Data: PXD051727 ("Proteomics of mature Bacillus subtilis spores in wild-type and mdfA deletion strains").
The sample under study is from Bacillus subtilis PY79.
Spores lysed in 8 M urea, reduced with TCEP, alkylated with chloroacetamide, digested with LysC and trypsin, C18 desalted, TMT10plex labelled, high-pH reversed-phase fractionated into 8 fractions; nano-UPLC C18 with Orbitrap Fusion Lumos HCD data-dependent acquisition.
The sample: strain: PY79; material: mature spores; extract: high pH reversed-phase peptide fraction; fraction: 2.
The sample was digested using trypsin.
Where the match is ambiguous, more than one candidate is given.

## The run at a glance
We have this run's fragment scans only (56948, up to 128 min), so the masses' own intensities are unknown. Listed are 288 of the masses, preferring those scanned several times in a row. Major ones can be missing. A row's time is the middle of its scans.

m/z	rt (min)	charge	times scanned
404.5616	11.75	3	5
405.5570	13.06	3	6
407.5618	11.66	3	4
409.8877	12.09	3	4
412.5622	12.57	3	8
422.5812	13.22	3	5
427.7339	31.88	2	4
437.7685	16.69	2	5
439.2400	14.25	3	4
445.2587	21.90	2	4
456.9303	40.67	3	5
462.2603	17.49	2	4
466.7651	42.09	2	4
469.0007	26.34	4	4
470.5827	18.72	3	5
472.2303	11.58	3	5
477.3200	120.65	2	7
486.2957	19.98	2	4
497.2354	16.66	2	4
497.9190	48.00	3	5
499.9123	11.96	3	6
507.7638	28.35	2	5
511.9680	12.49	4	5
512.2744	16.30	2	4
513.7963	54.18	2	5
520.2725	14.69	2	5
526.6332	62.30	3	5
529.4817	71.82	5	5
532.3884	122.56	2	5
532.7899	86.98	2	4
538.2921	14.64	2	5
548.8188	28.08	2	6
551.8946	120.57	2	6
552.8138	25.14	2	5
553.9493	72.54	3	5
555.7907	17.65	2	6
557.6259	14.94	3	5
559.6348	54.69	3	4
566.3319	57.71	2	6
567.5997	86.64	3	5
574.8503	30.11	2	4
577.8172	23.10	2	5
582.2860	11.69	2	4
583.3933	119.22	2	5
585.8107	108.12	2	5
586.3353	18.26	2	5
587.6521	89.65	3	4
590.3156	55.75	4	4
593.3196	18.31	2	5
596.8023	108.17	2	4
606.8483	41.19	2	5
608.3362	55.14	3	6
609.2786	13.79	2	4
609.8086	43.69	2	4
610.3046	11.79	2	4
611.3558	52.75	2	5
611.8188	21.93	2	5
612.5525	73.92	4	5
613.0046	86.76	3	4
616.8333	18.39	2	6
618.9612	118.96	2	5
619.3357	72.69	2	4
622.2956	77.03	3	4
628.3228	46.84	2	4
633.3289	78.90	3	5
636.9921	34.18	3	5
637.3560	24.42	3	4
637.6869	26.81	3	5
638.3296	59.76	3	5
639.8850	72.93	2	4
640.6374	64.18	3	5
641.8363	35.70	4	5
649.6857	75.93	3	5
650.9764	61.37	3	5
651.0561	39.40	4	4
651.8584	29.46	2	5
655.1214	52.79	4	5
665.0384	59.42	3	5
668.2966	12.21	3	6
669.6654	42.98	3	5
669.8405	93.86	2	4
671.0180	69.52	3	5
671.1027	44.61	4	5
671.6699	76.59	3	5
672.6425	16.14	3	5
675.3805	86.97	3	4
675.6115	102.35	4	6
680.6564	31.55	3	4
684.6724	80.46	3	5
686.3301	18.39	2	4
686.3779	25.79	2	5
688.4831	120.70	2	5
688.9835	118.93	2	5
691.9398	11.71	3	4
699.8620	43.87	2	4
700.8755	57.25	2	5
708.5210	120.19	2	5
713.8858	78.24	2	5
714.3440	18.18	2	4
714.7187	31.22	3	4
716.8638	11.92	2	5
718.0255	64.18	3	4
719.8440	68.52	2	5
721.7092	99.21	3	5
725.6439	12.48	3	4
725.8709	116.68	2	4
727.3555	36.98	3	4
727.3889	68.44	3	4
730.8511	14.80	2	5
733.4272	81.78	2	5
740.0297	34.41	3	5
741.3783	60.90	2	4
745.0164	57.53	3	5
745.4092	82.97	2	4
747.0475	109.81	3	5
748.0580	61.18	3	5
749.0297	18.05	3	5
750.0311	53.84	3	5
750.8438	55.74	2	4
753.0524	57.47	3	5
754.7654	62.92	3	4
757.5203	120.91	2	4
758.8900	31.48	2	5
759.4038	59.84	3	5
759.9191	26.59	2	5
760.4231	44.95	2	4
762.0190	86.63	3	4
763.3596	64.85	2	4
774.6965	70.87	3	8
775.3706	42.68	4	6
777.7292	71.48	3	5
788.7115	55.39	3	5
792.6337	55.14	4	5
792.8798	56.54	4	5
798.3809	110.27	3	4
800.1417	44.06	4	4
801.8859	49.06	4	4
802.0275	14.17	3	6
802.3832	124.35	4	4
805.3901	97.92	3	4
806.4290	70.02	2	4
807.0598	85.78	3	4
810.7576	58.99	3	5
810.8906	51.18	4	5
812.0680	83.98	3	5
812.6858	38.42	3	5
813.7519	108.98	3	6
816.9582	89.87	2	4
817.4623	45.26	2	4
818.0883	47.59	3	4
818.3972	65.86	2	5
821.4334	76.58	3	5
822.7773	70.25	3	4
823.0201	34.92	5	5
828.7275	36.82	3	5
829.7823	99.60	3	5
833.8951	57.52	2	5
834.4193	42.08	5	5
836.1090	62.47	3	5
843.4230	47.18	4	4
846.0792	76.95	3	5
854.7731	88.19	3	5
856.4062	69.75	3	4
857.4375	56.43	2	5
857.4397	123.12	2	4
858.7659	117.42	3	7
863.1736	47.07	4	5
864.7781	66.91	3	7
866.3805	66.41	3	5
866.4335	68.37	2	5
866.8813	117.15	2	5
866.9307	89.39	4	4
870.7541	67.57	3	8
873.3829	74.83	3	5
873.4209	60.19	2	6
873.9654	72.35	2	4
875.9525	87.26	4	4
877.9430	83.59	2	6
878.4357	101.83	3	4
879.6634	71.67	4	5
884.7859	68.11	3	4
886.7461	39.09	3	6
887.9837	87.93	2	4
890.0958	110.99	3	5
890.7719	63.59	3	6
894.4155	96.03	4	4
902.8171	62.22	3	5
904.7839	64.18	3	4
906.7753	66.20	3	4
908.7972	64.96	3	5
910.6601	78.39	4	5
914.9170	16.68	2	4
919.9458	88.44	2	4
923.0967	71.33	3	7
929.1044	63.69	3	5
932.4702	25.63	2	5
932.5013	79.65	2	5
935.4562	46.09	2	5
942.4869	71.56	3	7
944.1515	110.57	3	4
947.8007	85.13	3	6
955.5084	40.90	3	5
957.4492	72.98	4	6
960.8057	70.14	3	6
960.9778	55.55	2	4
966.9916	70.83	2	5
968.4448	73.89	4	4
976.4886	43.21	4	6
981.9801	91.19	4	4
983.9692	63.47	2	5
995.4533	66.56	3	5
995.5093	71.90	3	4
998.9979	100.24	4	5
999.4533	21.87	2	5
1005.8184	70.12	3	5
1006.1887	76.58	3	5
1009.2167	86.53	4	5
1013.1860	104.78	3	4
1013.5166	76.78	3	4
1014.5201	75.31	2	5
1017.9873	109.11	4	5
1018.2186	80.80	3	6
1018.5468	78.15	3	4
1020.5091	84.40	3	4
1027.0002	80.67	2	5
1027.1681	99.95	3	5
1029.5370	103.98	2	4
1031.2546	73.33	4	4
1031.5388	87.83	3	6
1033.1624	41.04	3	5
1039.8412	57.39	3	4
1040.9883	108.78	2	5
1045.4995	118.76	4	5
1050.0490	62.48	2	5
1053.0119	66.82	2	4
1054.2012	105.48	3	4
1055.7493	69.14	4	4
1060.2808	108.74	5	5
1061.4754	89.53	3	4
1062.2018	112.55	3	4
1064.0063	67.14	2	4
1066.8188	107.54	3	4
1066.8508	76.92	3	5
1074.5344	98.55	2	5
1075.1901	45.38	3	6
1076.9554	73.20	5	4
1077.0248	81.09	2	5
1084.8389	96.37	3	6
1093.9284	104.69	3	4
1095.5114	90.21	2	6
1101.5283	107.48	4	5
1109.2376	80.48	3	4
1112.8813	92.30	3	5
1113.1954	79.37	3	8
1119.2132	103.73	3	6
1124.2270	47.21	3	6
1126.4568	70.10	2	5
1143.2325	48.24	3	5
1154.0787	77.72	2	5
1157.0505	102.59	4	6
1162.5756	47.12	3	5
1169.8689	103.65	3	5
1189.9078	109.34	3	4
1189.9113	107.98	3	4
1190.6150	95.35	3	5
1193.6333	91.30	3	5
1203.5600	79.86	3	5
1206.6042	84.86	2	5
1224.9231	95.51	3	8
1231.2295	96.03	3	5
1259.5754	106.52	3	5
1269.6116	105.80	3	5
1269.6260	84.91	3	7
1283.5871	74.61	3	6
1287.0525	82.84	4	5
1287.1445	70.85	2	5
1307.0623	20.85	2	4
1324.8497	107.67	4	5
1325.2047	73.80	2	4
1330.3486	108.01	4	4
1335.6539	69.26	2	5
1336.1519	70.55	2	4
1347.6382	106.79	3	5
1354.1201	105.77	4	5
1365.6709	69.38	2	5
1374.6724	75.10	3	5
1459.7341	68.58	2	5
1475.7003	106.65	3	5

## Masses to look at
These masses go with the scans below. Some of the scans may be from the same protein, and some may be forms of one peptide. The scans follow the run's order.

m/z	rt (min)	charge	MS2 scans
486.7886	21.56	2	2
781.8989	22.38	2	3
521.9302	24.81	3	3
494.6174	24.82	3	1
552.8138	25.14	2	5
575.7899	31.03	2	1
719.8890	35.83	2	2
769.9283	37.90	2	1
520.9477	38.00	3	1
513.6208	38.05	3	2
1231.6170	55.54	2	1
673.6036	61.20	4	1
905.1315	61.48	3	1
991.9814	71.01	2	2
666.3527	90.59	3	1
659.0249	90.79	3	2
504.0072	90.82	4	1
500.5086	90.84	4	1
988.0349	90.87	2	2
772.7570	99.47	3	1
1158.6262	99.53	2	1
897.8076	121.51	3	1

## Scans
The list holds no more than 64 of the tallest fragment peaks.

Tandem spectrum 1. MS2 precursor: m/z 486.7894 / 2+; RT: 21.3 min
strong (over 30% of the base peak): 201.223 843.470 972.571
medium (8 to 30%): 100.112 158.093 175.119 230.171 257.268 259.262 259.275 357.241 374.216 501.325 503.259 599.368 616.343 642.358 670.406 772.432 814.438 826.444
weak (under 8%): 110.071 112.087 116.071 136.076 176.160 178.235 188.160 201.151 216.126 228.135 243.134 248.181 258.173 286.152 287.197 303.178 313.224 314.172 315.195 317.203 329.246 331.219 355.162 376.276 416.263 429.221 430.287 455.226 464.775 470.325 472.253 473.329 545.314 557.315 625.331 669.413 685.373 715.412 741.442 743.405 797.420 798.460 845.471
Top candidate: [+229.1629]-SLAPAER (0.45); [+229.1629]-SIAPAER (0.25)
The I/L forms fit the peaks equally well.
Protein: Laccase (cotA, P07788), if the peptide is right
Assigned peaks for the leading candidate:
ion	m/z
p	972.571
y_1	175.119
b_3	501.325
cleaved tag	230.171
y_1-NH3	158.093
b_2	430.287
y_4-NH3	455.226
y_2-H2O	286.152
b_5	669.413
R-NH3 immonium	112.087
a_3	473.329
b_1	317.203
b_6	798.460
y_4	472.253

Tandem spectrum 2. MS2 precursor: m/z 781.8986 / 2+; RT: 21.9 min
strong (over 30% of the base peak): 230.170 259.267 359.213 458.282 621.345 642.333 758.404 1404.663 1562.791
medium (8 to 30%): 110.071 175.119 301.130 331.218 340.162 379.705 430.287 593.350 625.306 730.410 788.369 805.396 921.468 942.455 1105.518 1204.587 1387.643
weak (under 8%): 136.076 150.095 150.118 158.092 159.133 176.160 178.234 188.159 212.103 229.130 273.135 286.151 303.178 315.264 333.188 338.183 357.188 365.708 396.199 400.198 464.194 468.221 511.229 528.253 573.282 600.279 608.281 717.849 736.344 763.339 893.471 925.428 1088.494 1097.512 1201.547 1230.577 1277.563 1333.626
Top candidate: [+229.1629]-EVYHYPNQQR (0.99)
Protein: Laccase (cotA, P07788)
Assigned peaks:
ion	m/z
b_3	621.345
b_1	359.213
p	1562.791
b_4	758.404
b_2	458.282
y_5	642.333
cleaved tag	230.170
y_6	805.396
y_7	942.455
a_4	730.410
a_1	331.218
y_8	1105.518
y_5-NH3	625.306
y_9	1204.587
b_5	921.468
y_1	175.119
a_3	593.350
int PNQ	340.162
a_2	430.287
H immonium	110.071
int YH	301.130
y_6-NH3	788.369
a_5	893.471
int PN	212.103
int PNQQ	468.221
int VYH	400.198
int YH-CO	273.135
Y immonium	136.076
y_4-NH3	528.253
y_1-NH3	158.092
int YHY	464.194
y_7-NH3	925.428
y_2-NH3	286.151
y_8-NH3	1088.494
y_2	303.178

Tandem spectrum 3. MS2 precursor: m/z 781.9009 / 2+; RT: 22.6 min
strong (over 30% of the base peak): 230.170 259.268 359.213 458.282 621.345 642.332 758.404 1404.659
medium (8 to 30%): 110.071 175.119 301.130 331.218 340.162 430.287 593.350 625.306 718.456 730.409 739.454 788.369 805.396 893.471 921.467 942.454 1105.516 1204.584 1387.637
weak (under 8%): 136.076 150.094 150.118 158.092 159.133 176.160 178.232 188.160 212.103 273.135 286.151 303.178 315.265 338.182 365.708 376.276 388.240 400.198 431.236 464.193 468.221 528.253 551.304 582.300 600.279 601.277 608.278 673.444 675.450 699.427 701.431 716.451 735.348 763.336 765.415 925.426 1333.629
Same precursor as scan 2. The peaks in common include scan 2's b_5, y_1, y_2, y_5, y_6, y_7, y_8 and y_9.
Top candidate: [+229.1629]-EVYHYPNQQR (0.99)
Protein: Laccase (cotA, P07788)
Assigned peaks:
ion	m/z
b_4	758.404
b_3	621.345
b_1	359.213
b_2	458.282
y_5	642.332
cleaved tag	230.170
y_6	805.396
y_7	942.454
y_9	1204.584
a_4	730.409
y_8	1105.516
a_1	331.218
y_5-NH3	625.306
b_5	921.467
a_3	593.350
y_1	175.119
a_2	430.287
H immonium	110.071
int PNQ	340.162
y_6-NH3	788.369
int YH	301.130
a_5	893.471
int PN	212.103
Y immonium	136.076
int VYH	400.198
y_4-NH3	528.253
int PNQQ	468.221
int YH-CO	273.135
int YHY	464.193
y_7-NH3	925.426
y_2-NH3	286.151
y_1-NH3	158.092
y_2	303.178
y_3	431.236

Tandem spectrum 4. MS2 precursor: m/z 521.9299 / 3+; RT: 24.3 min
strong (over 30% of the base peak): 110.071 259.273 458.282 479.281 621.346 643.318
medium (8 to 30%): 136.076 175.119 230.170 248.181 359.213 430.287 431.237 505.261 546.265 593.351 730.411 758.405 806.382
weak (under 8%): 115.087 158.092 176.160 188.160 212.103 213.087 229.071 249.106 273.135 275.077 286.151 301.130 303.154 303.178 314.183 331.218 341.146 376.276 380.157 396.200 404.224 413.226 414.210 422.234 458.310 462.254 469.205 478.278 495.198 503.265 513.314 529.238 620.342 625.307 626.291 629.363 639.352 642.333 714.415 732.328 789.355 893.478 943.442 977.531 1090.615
Against scan 3, this peptide measures about 0.98 Da heavier. The peaks in common include that scan's b_1, b_2, b_3, b_4, y_1, y_2 and y_3. Shifted by that mass: scan 3's y_5 to 643.318, y_6 to 806.382, y_7 to 943.442.
Top candidate: [+229.1629]-EVYHYPN[+0.9840]QQR (0.99)
Protein: Laccase (cotA, P07788)
Assigned peaks:
ion	m/z
b_3	621.346
y_5	643.318
H immonium	110.071
b_2	458.282
Y immonium	136.076
y_3	431.237
b_4	758.405
a_4	730.411
b_1	359.213
y_1	175.119
a_3	593.351
y_6	806.382
y_4	546.265
cleaved tag	230.170
a_2	430.287
y_5-NH3	626.291
y_1-NH3	158.092
int PN[+0.9840]Q	341.146
int YH-CO	273.135
a_1	331.218
y_4-NH3	529.238
y_2	303.178
y_3-NH3	414.210
y_3-H2O	413.226
y_2-NH3	286.151
int PN[+0.9840]QQ	469.205
int PN[+0.9840]	213.087
int YH	301.130
y_7	943.442
y_6-NH3	789.355

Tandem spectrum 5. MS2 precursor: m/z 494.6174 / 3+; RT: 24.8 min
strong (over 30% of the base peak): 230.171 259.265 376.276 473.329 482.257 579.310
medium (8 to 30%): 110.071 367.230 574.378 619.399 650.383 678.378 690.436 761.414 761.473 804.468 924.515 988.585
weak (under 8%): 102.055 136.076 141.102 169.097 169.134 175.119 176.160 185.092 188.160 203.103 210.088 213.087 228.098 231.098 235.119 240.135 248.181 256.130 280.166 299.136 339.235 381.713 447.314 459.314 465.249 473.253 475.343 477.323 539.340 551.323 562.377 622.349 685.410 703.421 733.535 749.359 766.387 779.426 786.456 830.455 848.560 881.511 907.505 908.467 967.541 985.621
Top candidate: [+229.1629]-HDPVTETPK[+229.1629] (0.99)
Protein: Laccase (cotA, P07788)
Assigned peaks:
ion	m/z
b_2	482.257
y_2	473.329
y_1	376.276
b_3	579.310
cleaved tag	230.171
a_4	650.383
b_5-H2O	761.414
b_1	367.230
b_4	678.378
y_5	804.468
H immonium	110.071
y_3	574.378
int TE	231.098
int TE-CO	203.103
y_4	703.421
b_5	779.426
int DP-CO	185.092
y_4-H2O	685.410
b_6	908.467
int DP	213.087
a_1	339.235
y_5-H2O	786.456
E immonium	102.055

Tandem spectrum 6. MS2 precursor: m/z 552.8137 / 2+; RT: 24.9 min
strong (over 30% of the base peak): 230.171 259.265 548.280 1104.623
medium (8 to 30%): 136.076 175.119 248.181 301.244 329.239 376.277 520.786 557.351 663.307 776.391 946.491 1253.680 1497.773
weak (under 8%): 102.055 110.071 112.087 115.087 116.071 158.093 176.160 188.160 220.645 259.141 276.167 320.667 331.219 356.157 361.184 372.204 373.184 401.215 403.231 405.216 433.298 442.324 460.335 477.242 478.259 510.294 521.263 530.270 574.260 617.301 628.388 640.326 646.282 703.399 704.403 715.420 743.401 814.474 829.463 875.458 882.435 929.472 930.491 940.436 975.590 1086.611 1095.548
Top candidate: [+229.1629]-VIN[+0.9840]ASNTR (0.99)
Protein: Laccase (cotA, P07788)
Assigned peaks:
ion	m/z
p	1104.623
y_5	548.280
cleaved tag	230.171
b_3	557.351
y_1	175.119
y_6	663.307
b_1	329.239
a_1	301.244
y_7	776.391
b_4	628.388
b_2	442.324
b_6	829.463
y_1-NH3	158.093
y_2	276.167
b_5	715.420
y_6-NH3	646.282
y_2-NH3	259.141
y_3-H2O	372.204
y_5-H2O	530.270
R-NH3 immonium	112.087
y_3-NH3	373.184
y_4	477.242

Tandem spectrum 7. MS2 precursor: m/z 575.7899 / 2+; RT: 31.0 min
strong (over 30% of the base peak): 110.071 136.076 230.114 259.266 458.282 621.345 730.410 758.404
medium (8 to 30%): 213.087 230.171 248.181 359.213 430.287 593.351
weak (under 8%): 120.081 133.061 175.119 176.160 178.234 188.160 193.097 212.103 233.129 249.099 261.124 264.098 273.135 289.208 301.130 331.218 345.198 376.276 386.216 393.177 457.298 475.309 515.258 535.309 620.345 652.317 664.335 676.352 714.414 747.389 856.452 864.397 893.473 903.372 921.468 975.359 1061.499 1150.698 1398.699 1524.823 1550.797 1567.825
Relative to scan 2, this peptide measures about 412.22 Da lighter. Recurring here: scan 2's b_1, b_2, b_3, b_4 and b_5. Shifted by that mass: that scan's y_5 to 230.114 (y_2 here), y_6 to 393.177 (y_3 here).
Top candidate: [+229.1629]-EVYHYPN (0.95)
Protein: Laccase (cotA, P07788)
Assigned peaks:
ion	m/z
b_3	621.345
y_2	230.114
b_2	458.282
b_4	758.404
H immonium	110.071
a_4	730.410
Y immonium	136.076
b_1	359.213
a_3	593.351
cleaved tag	230.171
y_2-NH3	213.087
a_2	430.287
a_5	893.473
y_1	133.061
a_1	331.218
int YH-CO	273.135
int YH	301.130
y_3	393.177
int YP-CO	233.129
b_5	921.468
int YP	261.124
y_2-H2O	212.103

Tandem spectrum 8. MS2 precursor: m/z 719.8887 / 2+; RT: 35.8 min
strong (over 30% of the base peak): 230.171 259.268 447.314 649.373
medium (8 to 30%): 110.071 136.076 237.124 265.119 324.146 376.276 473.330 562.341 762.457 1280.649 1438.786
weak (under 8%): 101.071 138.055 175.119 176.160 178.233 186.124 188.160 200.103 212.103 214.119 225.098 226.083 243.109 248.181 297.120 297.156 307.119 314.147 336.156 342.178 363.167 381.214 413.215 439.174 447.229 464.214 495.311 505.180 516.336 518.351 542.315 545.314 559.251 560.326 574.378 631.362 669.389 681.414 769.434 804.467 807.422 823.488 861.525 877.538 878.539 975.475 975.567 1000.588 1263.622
Relative to scan 5, the neutral mass is about 43.07 Da lighter. The peaks in common include scan 5's y_1, y_2, y_3 and y_5.
Top candidate: WHDPVTETPK[+229.1629] (0.65)
Protein: Laccase (cotA, P07788), if the peptide is right
Assigned peaks:
ion	m/z
cleaved tag	230.171
y_1	376.276
H immonium	110.071
y_2	473.330
b_2	324.146
y_7	1000.588
b_3	439.174
y_3	574.378
y_5	804.467

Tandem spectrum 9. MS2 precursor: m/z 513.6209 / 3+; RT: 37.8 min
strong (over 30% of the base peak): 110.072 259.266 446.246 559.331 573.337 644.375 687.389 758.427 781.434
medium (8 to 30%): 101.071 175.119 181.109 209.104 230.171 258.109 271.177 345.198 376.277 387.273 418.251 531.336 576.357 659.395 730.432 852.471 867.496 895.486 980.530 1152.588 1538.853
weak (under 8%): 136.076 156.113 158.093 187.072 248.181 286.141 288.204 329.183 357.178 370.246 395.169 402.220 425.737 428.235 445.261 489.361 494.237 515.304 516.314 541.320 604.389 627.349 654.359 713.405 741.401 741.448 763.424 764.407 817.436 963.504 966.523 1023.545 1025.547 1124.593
Top candidate: [+229.1629]-DTIQAHAGEVLR (0.99)
Protein: Laccase (cotA, P07788)
Assigned peaks:
ion	m/z
y_6	644.375
b_4	687.389
H immonium	110.072
b_5	758.427
b_3	559.331
y_5	573.337
b_2	446.246
y_7	781.434
y_1	175.119
a_3	531.336
y_8	852.471
b_9	1152.588
a_6	867.496
a_4	659.395
b_6	895.486
int AH	209.104
y_3	387.273
cleaved tag	230.171
a_5	730.432
b_1	345.198
p	1538.853
int AH-CO	181.109
y_2-NH3	271.177
int AGE	258.109
a_2	418.251
y_9	980.530
Q immonium	101.071
b_8	1023.545
a_9	1124.593
y_9-NH3	963.504
b_7	966.523
int GEV	286.141
b_5-NH3	741.401
int AGEV	357.178
y_1-NH3	158.093
b_3-H2O	541.320
y_2	288.204
int HAGE	395.169
y_7-NH3	764.407
int GE	187.072
y_6-NH3	627.349
b_2-H2O	428.235
y_3-NH3	370.246
y_4	516.314
y_7-H2O	763.424

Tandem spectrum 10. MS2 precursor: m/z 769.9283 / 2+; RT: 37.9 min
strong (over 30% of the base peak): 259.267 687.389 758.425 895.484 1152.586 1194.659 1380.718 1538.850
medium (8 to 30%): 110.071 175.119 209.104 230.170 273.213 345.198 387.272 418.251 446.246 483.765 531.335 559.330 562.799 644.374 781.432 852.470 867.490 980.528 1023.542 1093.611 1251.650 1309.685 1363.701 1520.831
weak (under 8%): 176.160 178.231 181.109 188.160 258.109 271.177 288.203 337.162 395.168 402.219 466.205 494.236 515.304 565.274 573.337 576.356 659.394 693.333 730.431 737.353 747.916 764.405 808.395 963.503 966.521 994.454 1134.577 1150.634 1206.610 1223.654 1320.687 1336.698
The same neutral mass as scan 9, at another charge and at about the same time. The peaks in common include scan 9's y_1, y_2, y_3, y_5, y_6, y_7, y_8 and y_9.
Top candidate: [+229.1629]-DTIQAHAGEVLR (0.99)
Protein: Laccase (cotA, P07788)
Assigned peaks:
ion	m/z
p	1538.850
b_5	758.425
b_4	687.389
b_9	1152.586
y_11	1194.659
b_6	895.484
b_2	446.246
b_1	345.198
b_8	1023.542
a_6	867.490
y_1	175.119
y_9	980.528
y_8	852.470
y_7	781.432
H immonium	110.071
b_3	559.330
cleaved tag	230.170
y_6	644.374
y_10	1093.611
b_10	1251.650
a_2	418.251
y_3	387.272
a_3	531.335
b_7++	483.765
int AH	209.104
y_5	573.337
y_9-NH3	963.503
a_4	659.394
a_5	730.431
int HAGE	395.168
b_9-H2O	1134.577
a_10	1223.654
y_2-NH3	271.177
int AGE	258.109
y_2	288.203
y_7-NH3	764.405
int AH-CO	181.109
b_7	966.521
int QAH	337.162

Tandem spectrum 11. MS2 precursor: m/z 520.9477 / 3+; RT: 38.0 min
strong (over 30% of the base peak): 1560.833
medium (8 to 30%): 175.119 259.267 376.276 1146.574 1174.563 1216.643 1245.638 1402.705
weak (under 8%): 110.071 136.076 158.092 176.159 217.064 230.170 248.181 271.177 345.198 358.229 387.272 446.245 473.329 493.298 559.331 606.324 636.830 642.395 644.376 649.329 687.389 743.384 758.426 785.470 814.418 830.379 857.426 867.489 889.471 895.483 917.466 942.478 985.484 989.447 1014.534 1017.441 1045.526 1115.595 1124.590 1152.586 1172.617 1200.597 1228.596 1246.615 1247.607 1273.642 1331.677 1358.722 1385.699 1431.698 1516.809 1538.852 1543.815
Top candidate: unassigned

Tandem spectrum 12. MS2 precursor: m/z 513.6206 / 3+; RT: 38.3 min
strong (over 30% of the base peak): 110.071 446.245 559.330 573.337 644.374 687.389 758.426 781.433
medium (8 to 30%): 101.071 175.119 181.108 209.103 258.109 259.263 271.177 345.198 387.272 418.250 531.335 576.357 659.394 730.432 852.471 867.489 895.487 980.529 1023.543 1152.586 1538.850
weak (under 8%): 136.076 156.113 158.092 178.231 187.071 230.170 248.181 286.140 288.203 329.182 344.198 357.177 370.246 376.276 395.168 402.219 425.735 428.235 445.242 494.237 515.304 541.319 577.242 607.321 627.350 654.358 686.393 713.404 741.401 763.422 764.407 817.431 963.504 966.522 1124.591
The same precursor as scan 9. The peaks in common include scan 9's y_1, y_2, y_3, y_5, y_6, y_7, y_8 and y_9.
Top candidate: [+229.1629]-DTIQAHAGEVLR (0.99)
Protein: Laccase (cotA, P07788)
Assigned peaks:
ion	m/z
y_6	644.374
b_4	687.389
H immonium	110.071
b_5	758.426
b_3	559.330
y_5	573.337
b_2	446.245
y_7	781.433
a_3	531.335
y_1	175.119
y_8	852.471
b_9	1152.586
a_4	659.394
a_6	867.489
int AH	209.103
b_6	895.487
b_1	345.198
y_3	387.272
a_5	730.432
int AH-CO	181.108
y_2-NH3	271.177
int AGE	258.109
p	1538.850
b_8	1023.543
a_2	418.250
y_9	980.529
Q immonium	101.071
a_9	1124.591
cleaved tag	230.170
int AGEV	357.177
int GEV	286.140
b_5-NH3	741.401
b_7	966.522
y_1-NH3	158.092
b_3-H2O	541.319
y_9-NH3	963.504
y_2	288.203
y_7-NH3	764.407
int HAGE	395.168
y_3-NH3	370.246
b_2-H2O	428.235
int GE	187.071
y_6-NH3	627.350
y_7-H2O	763.422

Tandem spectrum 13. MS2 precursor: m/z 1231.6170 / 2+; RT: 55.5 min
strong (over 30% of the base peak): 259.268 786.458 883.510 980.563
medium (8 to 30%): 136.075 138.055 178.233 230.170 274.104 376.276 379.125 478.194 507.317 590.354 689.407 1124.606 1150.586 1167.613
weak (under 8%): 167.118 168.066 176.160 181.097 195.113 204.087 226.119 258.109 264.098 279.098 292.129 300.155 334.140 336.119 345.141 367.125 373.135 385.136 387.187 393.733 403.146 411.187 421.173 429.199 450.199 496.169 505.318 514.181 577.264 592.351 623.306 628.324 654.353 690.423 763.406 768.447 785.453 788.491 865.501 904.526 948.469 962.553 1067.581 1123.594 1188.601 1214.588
Top candidate: YQESGELSYTGPAVPPPPSEK[+229.1629] (0.90)
Protein: Laccase (cotA, P07788)
Assigned peaks:
ion	m/z
y_5	786.458
y_7	980.563
y_6	883.510
y_4	689.407
y_1	376.276
cleaved tag	230.170
Y immonium	136.075
int ESG	274.104
b_2	292.129
y_3	592.351
int PP	195.113
y_2	505.318
int PPSE	411.187
int QE	258.109
b_3	421.173
int ESGE	403.146
y_6-H2O	865.501
int SGEL	387.187
y_5-H2O	768.447
int GPA	226.119
y_7-H2O	962.553
int PP-CO	167.118
int GEL	300.155
int QES	345.141

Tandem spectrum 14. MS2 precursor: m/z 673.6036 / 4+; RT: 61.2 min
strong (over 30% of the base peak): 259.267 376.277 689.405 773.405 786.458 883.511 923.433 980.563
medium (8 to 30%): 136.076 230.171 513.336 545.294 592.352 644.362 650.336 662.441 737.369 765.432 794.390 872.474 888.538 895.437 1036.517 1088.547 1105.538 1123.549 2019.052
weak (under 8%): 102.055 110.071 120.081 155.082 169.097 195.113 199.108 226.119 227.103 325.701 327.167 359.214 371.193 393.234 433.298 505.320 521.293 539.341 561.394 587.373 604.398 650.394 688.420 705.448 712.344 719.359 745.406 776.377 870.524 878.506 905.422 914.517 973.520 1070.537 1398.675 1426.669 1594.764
Compared with scan 13, this peptide measures about 229.17 Da heavier. The peaks in common include that scan's y_1, y_2, y_3, y_4, y_5, y_6 and y_7. Shifted by that mass: scan 13's b_2 to 521.293, b_3 to 650.336.
Top candidate: [+229.1629]-YQESGELSYTGPAVPPPPSEK[+229.1629] (0.99)
Protein: Laccase (cotA, P07788)
Assigned peaks:
ion	m/z
y_5	786.458
b_6	923.433
y_4	689.405
y_7	980.563
y_6	883.511
y_1	376.277
b_8-H2O	1105.538
Y immonium	136.076
cleaved tag	230.171
b_8	1123.549
b_7	1036.517
b_5	794.390
b_3	650.336
a_6	895.437
y_3	592.352
y_11-NH3++	644.362
b_4	737.369
b_2	521.293
int GPA	226.119
b_11-H2O	1426.669
y_2	505.320
b_5-H2O	776.377
int PA	169.097
b_6-H2O	905.422
b_1	393.234
int PP	195.113
int GP	155.082
E immonium	102.055
b_13-H2O	1594.764
int TGPA	327.167
b_4-H2O	719.359

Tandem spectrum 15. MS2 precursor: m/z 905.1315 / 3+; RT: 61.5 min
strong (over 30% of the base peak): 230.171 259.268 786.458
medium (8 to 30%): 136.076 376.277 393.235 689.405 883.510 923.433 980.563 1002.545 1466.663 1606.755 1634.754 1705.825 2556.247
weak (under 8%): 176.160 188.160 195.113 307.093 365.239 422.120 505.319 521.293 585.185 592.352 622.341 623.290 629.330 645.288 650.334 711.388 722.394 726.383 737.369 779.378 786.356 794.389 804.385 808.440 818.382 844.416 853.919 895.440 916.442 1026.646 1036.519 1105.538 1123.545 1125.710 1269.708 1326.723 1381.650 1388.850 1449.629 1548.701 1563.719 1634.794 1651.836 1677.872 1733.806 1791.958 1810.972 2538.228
Top candidate: none found

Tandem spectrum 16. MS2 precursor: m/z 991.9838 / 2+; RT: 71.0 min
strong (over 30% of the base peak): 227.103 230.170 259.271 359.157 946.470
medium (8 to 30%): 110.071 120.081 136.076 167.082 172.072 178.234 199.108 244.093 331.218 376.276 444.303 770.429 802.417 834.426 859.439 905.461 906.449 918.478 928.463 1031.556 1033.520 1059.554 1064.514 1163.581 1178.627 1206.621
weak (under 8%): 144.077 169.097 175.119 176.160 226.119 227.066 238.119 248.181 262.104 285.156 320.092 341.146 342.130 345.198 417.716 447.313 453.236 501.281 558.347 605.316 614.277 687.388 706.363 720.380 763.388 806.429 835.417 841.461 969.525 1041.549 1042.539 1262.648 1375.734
Top candidate: [+229.1629]-TINEDGSLFYPSAPEN (0.99)
Protein: Laccase (cotA, P07788)
Assigned peaks:
ion	m/z
y_3	359.157
b_7	946.470
cleaved tag	230.170
b_5	802.417
b_8	1059.554
b_7-H2O	928.463
b_9	1206.621
y_2-H2O	244.093
a_7	918.478
Y immonium	136.076
a_8	1031.556
a_9	1178.627
F immonium	120.081
b_1	331.218
b_6	859.439
b_2	444.303
b_4	687.388
b_3	558.347
y_3-NH3	342.130
y_2	262.104
y_3-H2O	341.146
y_6	614.277
b_8-H2O	1041.549

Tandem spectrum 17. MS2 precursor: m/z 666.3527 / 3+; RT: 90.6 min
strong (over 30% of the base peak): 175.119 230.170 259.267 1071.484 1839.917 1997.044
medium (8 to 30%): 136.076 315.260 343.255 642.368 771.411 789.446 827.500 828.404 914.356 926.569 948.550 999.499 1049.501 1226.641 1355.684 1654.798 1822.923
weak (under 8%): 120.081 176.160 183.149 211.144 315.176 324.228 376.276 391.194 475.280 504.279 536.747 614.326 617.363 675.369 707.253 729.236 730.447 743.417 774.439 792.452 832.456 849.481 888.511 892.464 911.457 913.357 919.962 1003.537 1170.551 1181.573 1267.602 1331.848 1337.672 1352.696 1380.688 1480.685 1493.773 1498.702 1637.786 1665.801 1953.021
Top candidate: [+229.1629]-LPSDEYDVPLLITDR with a sodium ion in place of a proton (+21.982 Da); the site is not settled (0.90)
Protein: Laccase (cotA, P07788)
Assigned peaks:
ion	m/z
p	1997.044
b_7	1071.484
y_1	175.119
cleaved tag	230.170
b_4	642.368
b_1	343.255
y_8	926.569
y_14	1654.798
b_14	1822.923
y_7	827.500
a_1	315.260
y_11	1355.684
b_5	771.411
y_10	1226.641
Y immonium	136.076
y_5	617.363
int PSDEYD[+21.9819]	729.236
b_10	1380.688
y_4	504.279
int PL	211.144
y_6	730.447
int PL-CO	183.149
int PLL	324.228
y_3	391.194
a_10	1352.696
b_11	1493.773
y_11-H2O	1337.672
a_5	743.417
b_8	1170.551
b_9	1267.602

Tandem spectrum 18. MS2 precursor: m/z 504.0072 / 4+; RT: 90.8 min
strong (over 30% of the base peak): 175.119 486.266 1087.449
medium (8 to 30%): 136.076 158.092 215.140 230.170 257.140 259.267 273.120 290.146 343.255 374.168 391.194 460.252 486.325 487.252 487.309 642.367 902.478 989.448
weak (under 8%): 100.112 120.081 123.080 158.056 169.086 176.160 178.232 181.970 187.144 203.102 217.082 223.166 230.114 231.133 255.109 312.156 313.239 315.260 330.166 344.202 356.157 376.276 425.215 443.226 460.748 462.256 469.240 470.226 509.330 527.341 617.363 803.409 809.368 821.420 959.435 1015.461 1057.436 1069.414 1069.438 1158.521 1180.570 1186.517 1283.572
Compared with scan 17, this peptide measures about 15.96 Da heavier. The peaks in common include that scan's b_1, b_4, y_1, y_3 and y_5. Shifted by that mass: scan 17's b_7 to 1087.449, b_8 to 1186.517, b_9 to 1283.572.
Top candidate: [+229.1629]-LPSDEYDVPLLITDR and a calcium ion in place of two protons (+37.947 Da), position not fixed by the fragments (0.90)
Protein: Laccase (cotA, P07788)
Assigned peaks:
ion	m/z
y_1	175.119
b_7	1087.449
y_4-H2O	486.266
y_2-NH3	273.120
y_3-NH3	374.168
b_1	343.255
y_4-NH3	487.252
cleaved tag	230.170
y_3	391.194
b_4	642.367
y_1-NH3	158.092
int IT	215.140
y_2	290.146
Y immonium	136.076
y_5	617.363
a_1	315.260
int IT-CO	187.144
int TD	217.082
b_7-H2O	1069.438
int ITD	330.166
b_8	1186.517
b_3-H2O	509.330
int ITD-H2O	312.156
b_9	1283.572
a_8	1158.521
b_3	527.341

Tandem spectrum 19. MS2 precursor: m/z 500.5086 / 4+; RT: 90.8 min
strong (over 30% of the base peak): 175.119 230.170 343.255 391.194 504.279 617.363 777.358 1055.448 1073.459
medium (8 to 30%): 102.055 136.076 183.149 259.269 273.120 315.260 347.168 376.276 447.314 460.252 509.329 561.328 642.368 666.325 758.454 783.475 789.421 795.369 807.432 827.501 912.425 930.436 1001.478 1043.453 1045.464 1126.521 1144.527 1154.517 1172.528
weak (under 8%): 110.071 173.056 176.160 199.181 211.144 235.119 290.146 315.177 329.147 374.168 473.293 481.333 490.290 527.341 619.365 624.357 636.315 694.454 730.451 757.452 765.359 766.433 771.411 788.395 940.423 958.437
Against scan 17, this peptide measures about 1.97 Da heavier. The peaks in common include scan 17's b_1, b_4, y_1, y_3, y_4, y_5, y_6 and y_7. Moved by the same mass: that scan's b_7 to 1073.459, b_8 to 1172.528.
Top candidate: [+229.1629]-LPSDEYDVPLLITDR plus an aluminium ion in place of three protons (+23.958 Da), site not determined (0.90)
Protein: Laccase (cotA, P07788)
Assigned peaks:
ion	m/z
b_7	1073.459
b_1	343.255
b_7-H2O	1055.448
y_4	504.279
y_3	391.194
b_5-H2O	777.358
y_1	175.119
y_5	617.363
cleaved tag	230.170
b_5	795.369
a_1	315.260
Y immonium	136.076
a_8	1144.527
b_4	642.368
a_7	1045.464
b_8	1172.528
a_6	930.436
int PL-CO	183.149
y_7	827.501
b_8-H2O	1154.517
y_2-NH3	273.120
b_3-H2O	509.329
y_3-NH3	374.168
b_4-H2O	624.357
b_6	958.437
b_3	527.341
y_6	730.451
y_2	290.146
int PL	211.144
b_6-H2O	940.423

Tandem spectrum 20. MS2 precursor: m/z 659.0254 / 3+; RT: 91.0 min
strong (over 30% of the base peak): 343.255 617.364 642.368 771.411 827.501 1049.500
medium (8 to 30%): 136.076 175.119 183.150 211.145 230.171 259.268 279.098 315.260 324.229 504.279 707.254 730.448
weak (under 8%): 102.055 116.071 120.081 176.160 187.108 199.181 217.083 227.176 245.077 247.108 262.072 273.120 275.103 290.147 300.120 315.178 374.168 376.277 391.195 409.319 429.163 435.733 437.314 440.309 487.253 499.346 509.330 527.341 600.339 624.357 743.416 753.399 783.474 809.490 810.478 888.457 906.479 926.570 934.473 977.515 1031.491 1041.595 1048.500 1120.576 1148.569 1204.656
Relative to scan 17, the neutral mass is about 21.98 Da lighter. The peaks in common include scan 17's b_5, y_1, y_3, y_4, y_5, y_6, y_7 and y_8. Moved by the same mass: scan 17's b_7 to 1049.500, b_8 to 1148.569, y_10 to 1204.656.
Top candidate: [+229.1629]-LPSDEYDVPLLITDR (0.99)
Protein: Laccase (cotA, P07788)
Assigned peaks:
ion	m/z
y_7	827.501
b_7	1049.500
b_5	771.411
b_4	642.368
b_1	343.255
y_5	617.364
Y immonium	136.076
y_6	730.448
y_1	175.119
int PL	211.145
int PL-CO	183.150
cleaved tag	230.171
y_4	504.279
int PLL	324.229
a_1	315.260
int PSDEYD	707.254
int YD	279.098
y_3	391.195
a_5	743.416
y_9	1041.595
b_8	1148.569
b_3	527.341
y_8	926.570
b_6	934.473
y_3-NH3	374.168
y_7-NH3	810.478
E immonium	102.055
a_6	906.479
b_7-H2O	1031.491
int LL-CO	199.181
int LL	227.176
int PSDE	429.163
y_2-NH3	273.120
b_3-H2O	509.330
int DE	245.077
int PLLI	437.314
int TD	217.083
a_8	1120.576
y_7-H2O	809.490
int PSD	300.120
b_4-H2O	624.357
b_2	440.309
y_4-NH3	487.253
y_2	290.147
b_5-H2O	753.399
y_10	1204.656
y_5-NH3	600.339
a_3	499.346

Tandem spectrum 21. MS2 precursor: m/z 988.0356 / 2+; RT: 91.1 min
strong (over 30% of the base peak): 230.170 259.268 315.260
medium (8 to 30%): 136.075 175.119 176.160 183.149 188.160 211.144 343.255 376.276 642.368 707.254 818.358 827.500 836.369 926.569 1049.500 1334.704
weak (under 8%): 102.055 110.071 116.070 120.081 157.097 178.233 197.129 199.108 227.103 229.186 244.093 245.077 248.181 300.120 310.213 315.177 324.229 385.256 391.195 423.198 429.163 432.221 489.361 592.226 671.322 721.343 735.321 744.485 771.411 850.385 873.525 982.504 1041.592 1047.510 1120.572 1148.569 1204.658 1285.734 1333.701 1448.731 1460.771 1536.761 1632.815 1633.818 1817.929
Same neutral mass as scan 20, at another charge and at about the same time. Recurring here: that scan's b_7, b_8, y_1, y_3, y_7, y_8, y_9 and y_10.
Top candidate: [+229.1629]-LPSDEYDVPLLITDR (0.99)
Protein: Laccase (cotA, P07788)
Assigned peaks:
ion	m/z
cleaved tag	230.170
a_1	315.260
b_1	343.255
y_8	926.569
y_1	175.119
b_7	1049.500
y_7	827.500
b_4	642.368
int PSDEYD	707.254
y_11 isotope	1334.704
Y immonium	136.075
int PLL	324.229
y_11	1333.701
b_8	1148.569
y_10	1204.658
b_5	771.411
int PSDE	429.163
y_12	1448.731
int PSDEY	592.226
y_9	1041.592
y_3	391.195
int PSD	300.120
y_14	1632.815
E immonium	102.055
int VPL	310.213
a_8	1120.572

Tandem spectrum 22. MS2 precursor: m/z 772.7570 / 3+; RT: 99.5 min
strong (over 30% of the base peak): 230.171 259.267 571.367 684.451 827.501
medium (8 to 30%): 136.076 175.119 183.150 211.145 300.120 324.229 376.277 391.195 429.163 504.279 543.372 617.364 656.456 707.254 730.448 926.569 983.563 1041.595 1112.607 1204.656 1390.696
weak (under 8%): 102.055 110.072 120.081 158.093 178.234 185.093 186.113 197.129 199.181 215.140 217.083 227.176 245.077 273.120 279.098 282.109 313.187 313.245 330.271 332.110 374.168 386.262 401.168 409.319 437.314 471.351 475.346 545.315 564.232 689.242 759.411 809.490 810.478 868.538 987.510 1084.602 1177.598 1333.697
Compared with scan 21, this peptide measures about 341.19 Da heavier. Recurring here: that scan's y_1, y_3, y_7, y_8, y_9, y_10 and y_11. Moved by the same mass: that scan's b_1 to 684.451 (b_3 here), b_4 to 983.563 (b_6 here), b_5 to 1112.607 (b_7 here), b_7 to 1390.696 (b_9 here).
Top candidate: [+229.1629]-LK[+100.0160]LPSDEYDVPLLITDR (0.90)
Protein: Laccase (cotA, P07788)
Assigned peaks:
ion	m/z
b_2	571.367
y_7	827.501
b_3	684.451
cleaved tag	230.171
y_1	175.119
y_8	926.569
y_5	617.364
y_9	1041.595
b_6	983.563
Y immonium	136.076
b_9	1390.696
int LP	211.145
a_3	656.456
b_7	1112.607
int PLL	324.229
int PSDEYD	707.254
int LP-CO	183.150
a_2	543.372
int PSD	300.120
y_6	730.448
y_4	504.279
int PSDE	429.163
y_3	391.195
y_10	1204.656
int PSD-H2O	282.109
y_7-NH3	810.478
int DE	245.077
b_5	868.538
y_3-NH3	374.168
int PLLI	437.314
int PS	185.093
E immonium	102.055
int TD	217.083
y_11	1333.697
int LL-CO	199.181
int SDE	332.110
int LL	227.176
y_1-NH3	158.093
int YD	279.098
y_2-NH3	273.120
y_16++	987.510
int VP	197.129
int IT	215.140
y_7-H2O	809.490

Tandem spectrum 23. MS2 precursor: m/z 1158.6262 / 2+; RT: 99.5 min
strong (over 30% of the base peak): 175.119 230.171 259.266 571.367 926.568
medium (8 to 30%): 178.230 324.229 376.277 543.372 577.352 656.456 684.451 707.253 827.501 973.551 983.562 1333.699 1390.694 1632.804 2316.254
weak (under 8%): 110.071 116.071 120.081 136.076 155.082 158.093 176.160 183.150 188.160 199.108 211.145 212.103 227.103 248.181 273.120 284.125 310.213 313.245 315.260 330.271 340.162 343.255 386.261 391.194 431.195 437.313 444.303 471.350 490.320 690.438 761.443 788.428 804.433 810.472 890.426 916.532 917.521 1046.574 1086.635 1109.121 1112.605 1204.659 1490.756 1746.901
The same neutral mass as scan 22, in a different charge state and at about the same time. Shared peaks include that scan's b_7, b_9, y_1, y_3, y_7, y_8, y_10 and y_11.
Top candidate: [+229.1629]-LK[+100.0160]LPSDEYDVPLLITDR (0.90)
Protein: Laccase (cotA, P07788)
Assigned peaks:
ion	m/z
b_2	571.367
cleaved tag	230.171
y_8	926.568
y_1	175.119
b_3	684.451
p	2316.254
a_2	543.372
y_7	827.501
a_3	656.456
int PSDEYD	707.253
int PLL	324.229
b_9	1390.694
y_14	1632.804
y_11	1333.699
b_6	983.562
int LP	211.145
Y immonium	136.076
int LP-CO	183.150
y_1-NH3	158.093
y_3	391.194
a_1	315.260
int PLLI	437.313
b_1	343.255
y_10	1204.659
b_7	1112.605
int VPL	310.213
y_7-NH3	810.472
y_2-NH3	273.120

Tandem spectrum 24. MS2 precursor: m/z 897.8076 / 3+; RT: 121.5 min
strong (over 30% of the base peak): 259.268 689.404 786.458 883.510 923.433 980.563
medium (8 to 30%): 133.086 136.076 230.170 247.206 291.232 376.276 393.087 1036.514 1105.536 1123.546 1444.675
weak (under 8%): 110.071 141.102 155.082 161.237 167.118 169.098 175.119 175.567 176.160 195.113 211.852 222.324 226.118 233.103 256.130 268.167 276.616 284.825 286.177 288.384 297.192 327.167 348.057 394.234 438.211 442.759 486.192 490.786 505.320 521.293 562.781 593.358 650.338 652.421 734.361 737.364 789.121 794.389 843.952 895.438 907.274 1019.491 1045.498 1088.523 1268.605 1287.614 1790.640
The same neutral mass as scan 14, at another charge, but 60 min later. Shared peaks include scan 14's b_7, b_8, y_1, y_2, y_4, y_5, y_6 and y_7.
Top candidate: [+229.1629]-YQESGELSYTGPAVPPPPSEK[+229.1629] (0.90)
Protein: Laccase (cotA, P07788)
Assigned peaks:
ion	m/z
y_5	786.458
y_7	980.563
y_6	883.510
b_6	923.433
y_4	689.404
b_7	1036.514
b_8	1123.546
b_8-H2O	1105.536
cleaved tag	230.170
y_1	376.276
Y immonium	136.076
b_11	1444.675
b_3	650.338
int GPA	226.118
a_6	895.438
b_5	794.389
int GP	155.082
y_7++	490.786
int PA	169.098
b_9-H2O	1268.605
b_7-NH3	1019.491
b_2	521.293
int PP-CO	167.118
int PP	195.113
int TGPA	327.167
b_4	737.364
int TGP	256.130
y_2	505.320
int PAV	268.167
int PA-CO	141.102

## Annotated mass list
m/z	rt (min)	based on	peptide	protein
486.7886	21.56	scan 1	[+229.1629]-SLAPAER (only a guess)	cotA, if the peptide is right
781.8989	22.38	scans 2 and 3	[+229.1629]-EVYHYPNQQR	cotA
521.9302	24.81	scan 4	[+229.1629]-EVYHYPN[+0.9840]QQR	cotA
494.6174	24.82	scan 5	[+229.1629]-HDPVTETPK[+229.1629]	cotA
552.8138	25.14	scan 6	[+229.1629]-VIN[+0.9840]ASNTR	cotA
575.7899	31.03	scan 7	[+229.1629]-EVYHYPN	cotA
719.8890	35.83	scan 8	WHDPVTETPK[+229.1629] (uncertain)	cotA, if the peptide is right
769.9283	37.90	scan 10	[+229.1629]-DTIQAHAGEVLR	cotA
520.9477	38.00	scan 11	unknown	-
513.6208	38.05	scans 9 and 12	[+229.1629]-DTIQAHAGEVLR	cotA
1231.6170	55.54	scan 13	YQESGELSYTGPAVPPPPSEK[+229.1629]	cotA
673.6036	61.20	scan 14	[+229.1629]-YQESGELSYTGPAVPPPPSEK[+229.1629]	cotA
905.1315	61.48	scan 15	unknown	-
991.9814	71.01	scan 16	[+229.1629]-TINEDGSLFYPSAPEN	cotA
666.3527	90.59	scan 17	[+229.1629]-LPSDEYDVPLLITDR + a sodium ion in place of a proton (+21.982 Da) (site open)	cotA
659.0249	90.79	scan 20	[+229.1629]-LPSDEYDVPLLITDR	cotA
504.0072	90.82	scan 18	[+229.1629]-LPSDEYDVPLLITDR, carrying a calcium ion in place of two protons (+37.947 Da) at an undetermined site	cotA
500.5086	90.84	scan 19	[+229.1629]-LPSDEYDVPLLITDR + an aluminium ion in place of three protons (+23.958 Da) (site open)	cotA
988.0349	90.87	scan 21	[+229.1629]-LPSDEYDVPLLITDR	cotA
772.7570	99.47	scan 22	[+229.1629]-LK[+100.0160]LPSDEYDVPLLITDR	cotA
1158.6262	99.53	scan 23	[+229.1629]-LK[+100.0160]LPSDEYDVPLLITDR	cotA
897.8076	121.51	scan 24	[+229.1629]-YQESGELSYTGPAVPPPPSEK[+229.1629]	cotA

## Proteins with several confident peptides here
- Scans 2, 3, 4, 5, 6, 7, 9, 10, 12, 13, 14, 16, 17, 18, 19, 20, 21, 22, 23 and 24: 9 peptides of Laccase (cotA, P07788). These scans cover residues 137-146, 182-214, 254-261, 394-402, 441-461 and 465-476 of its 513 residues. Scans 1 and 8 may belong here too.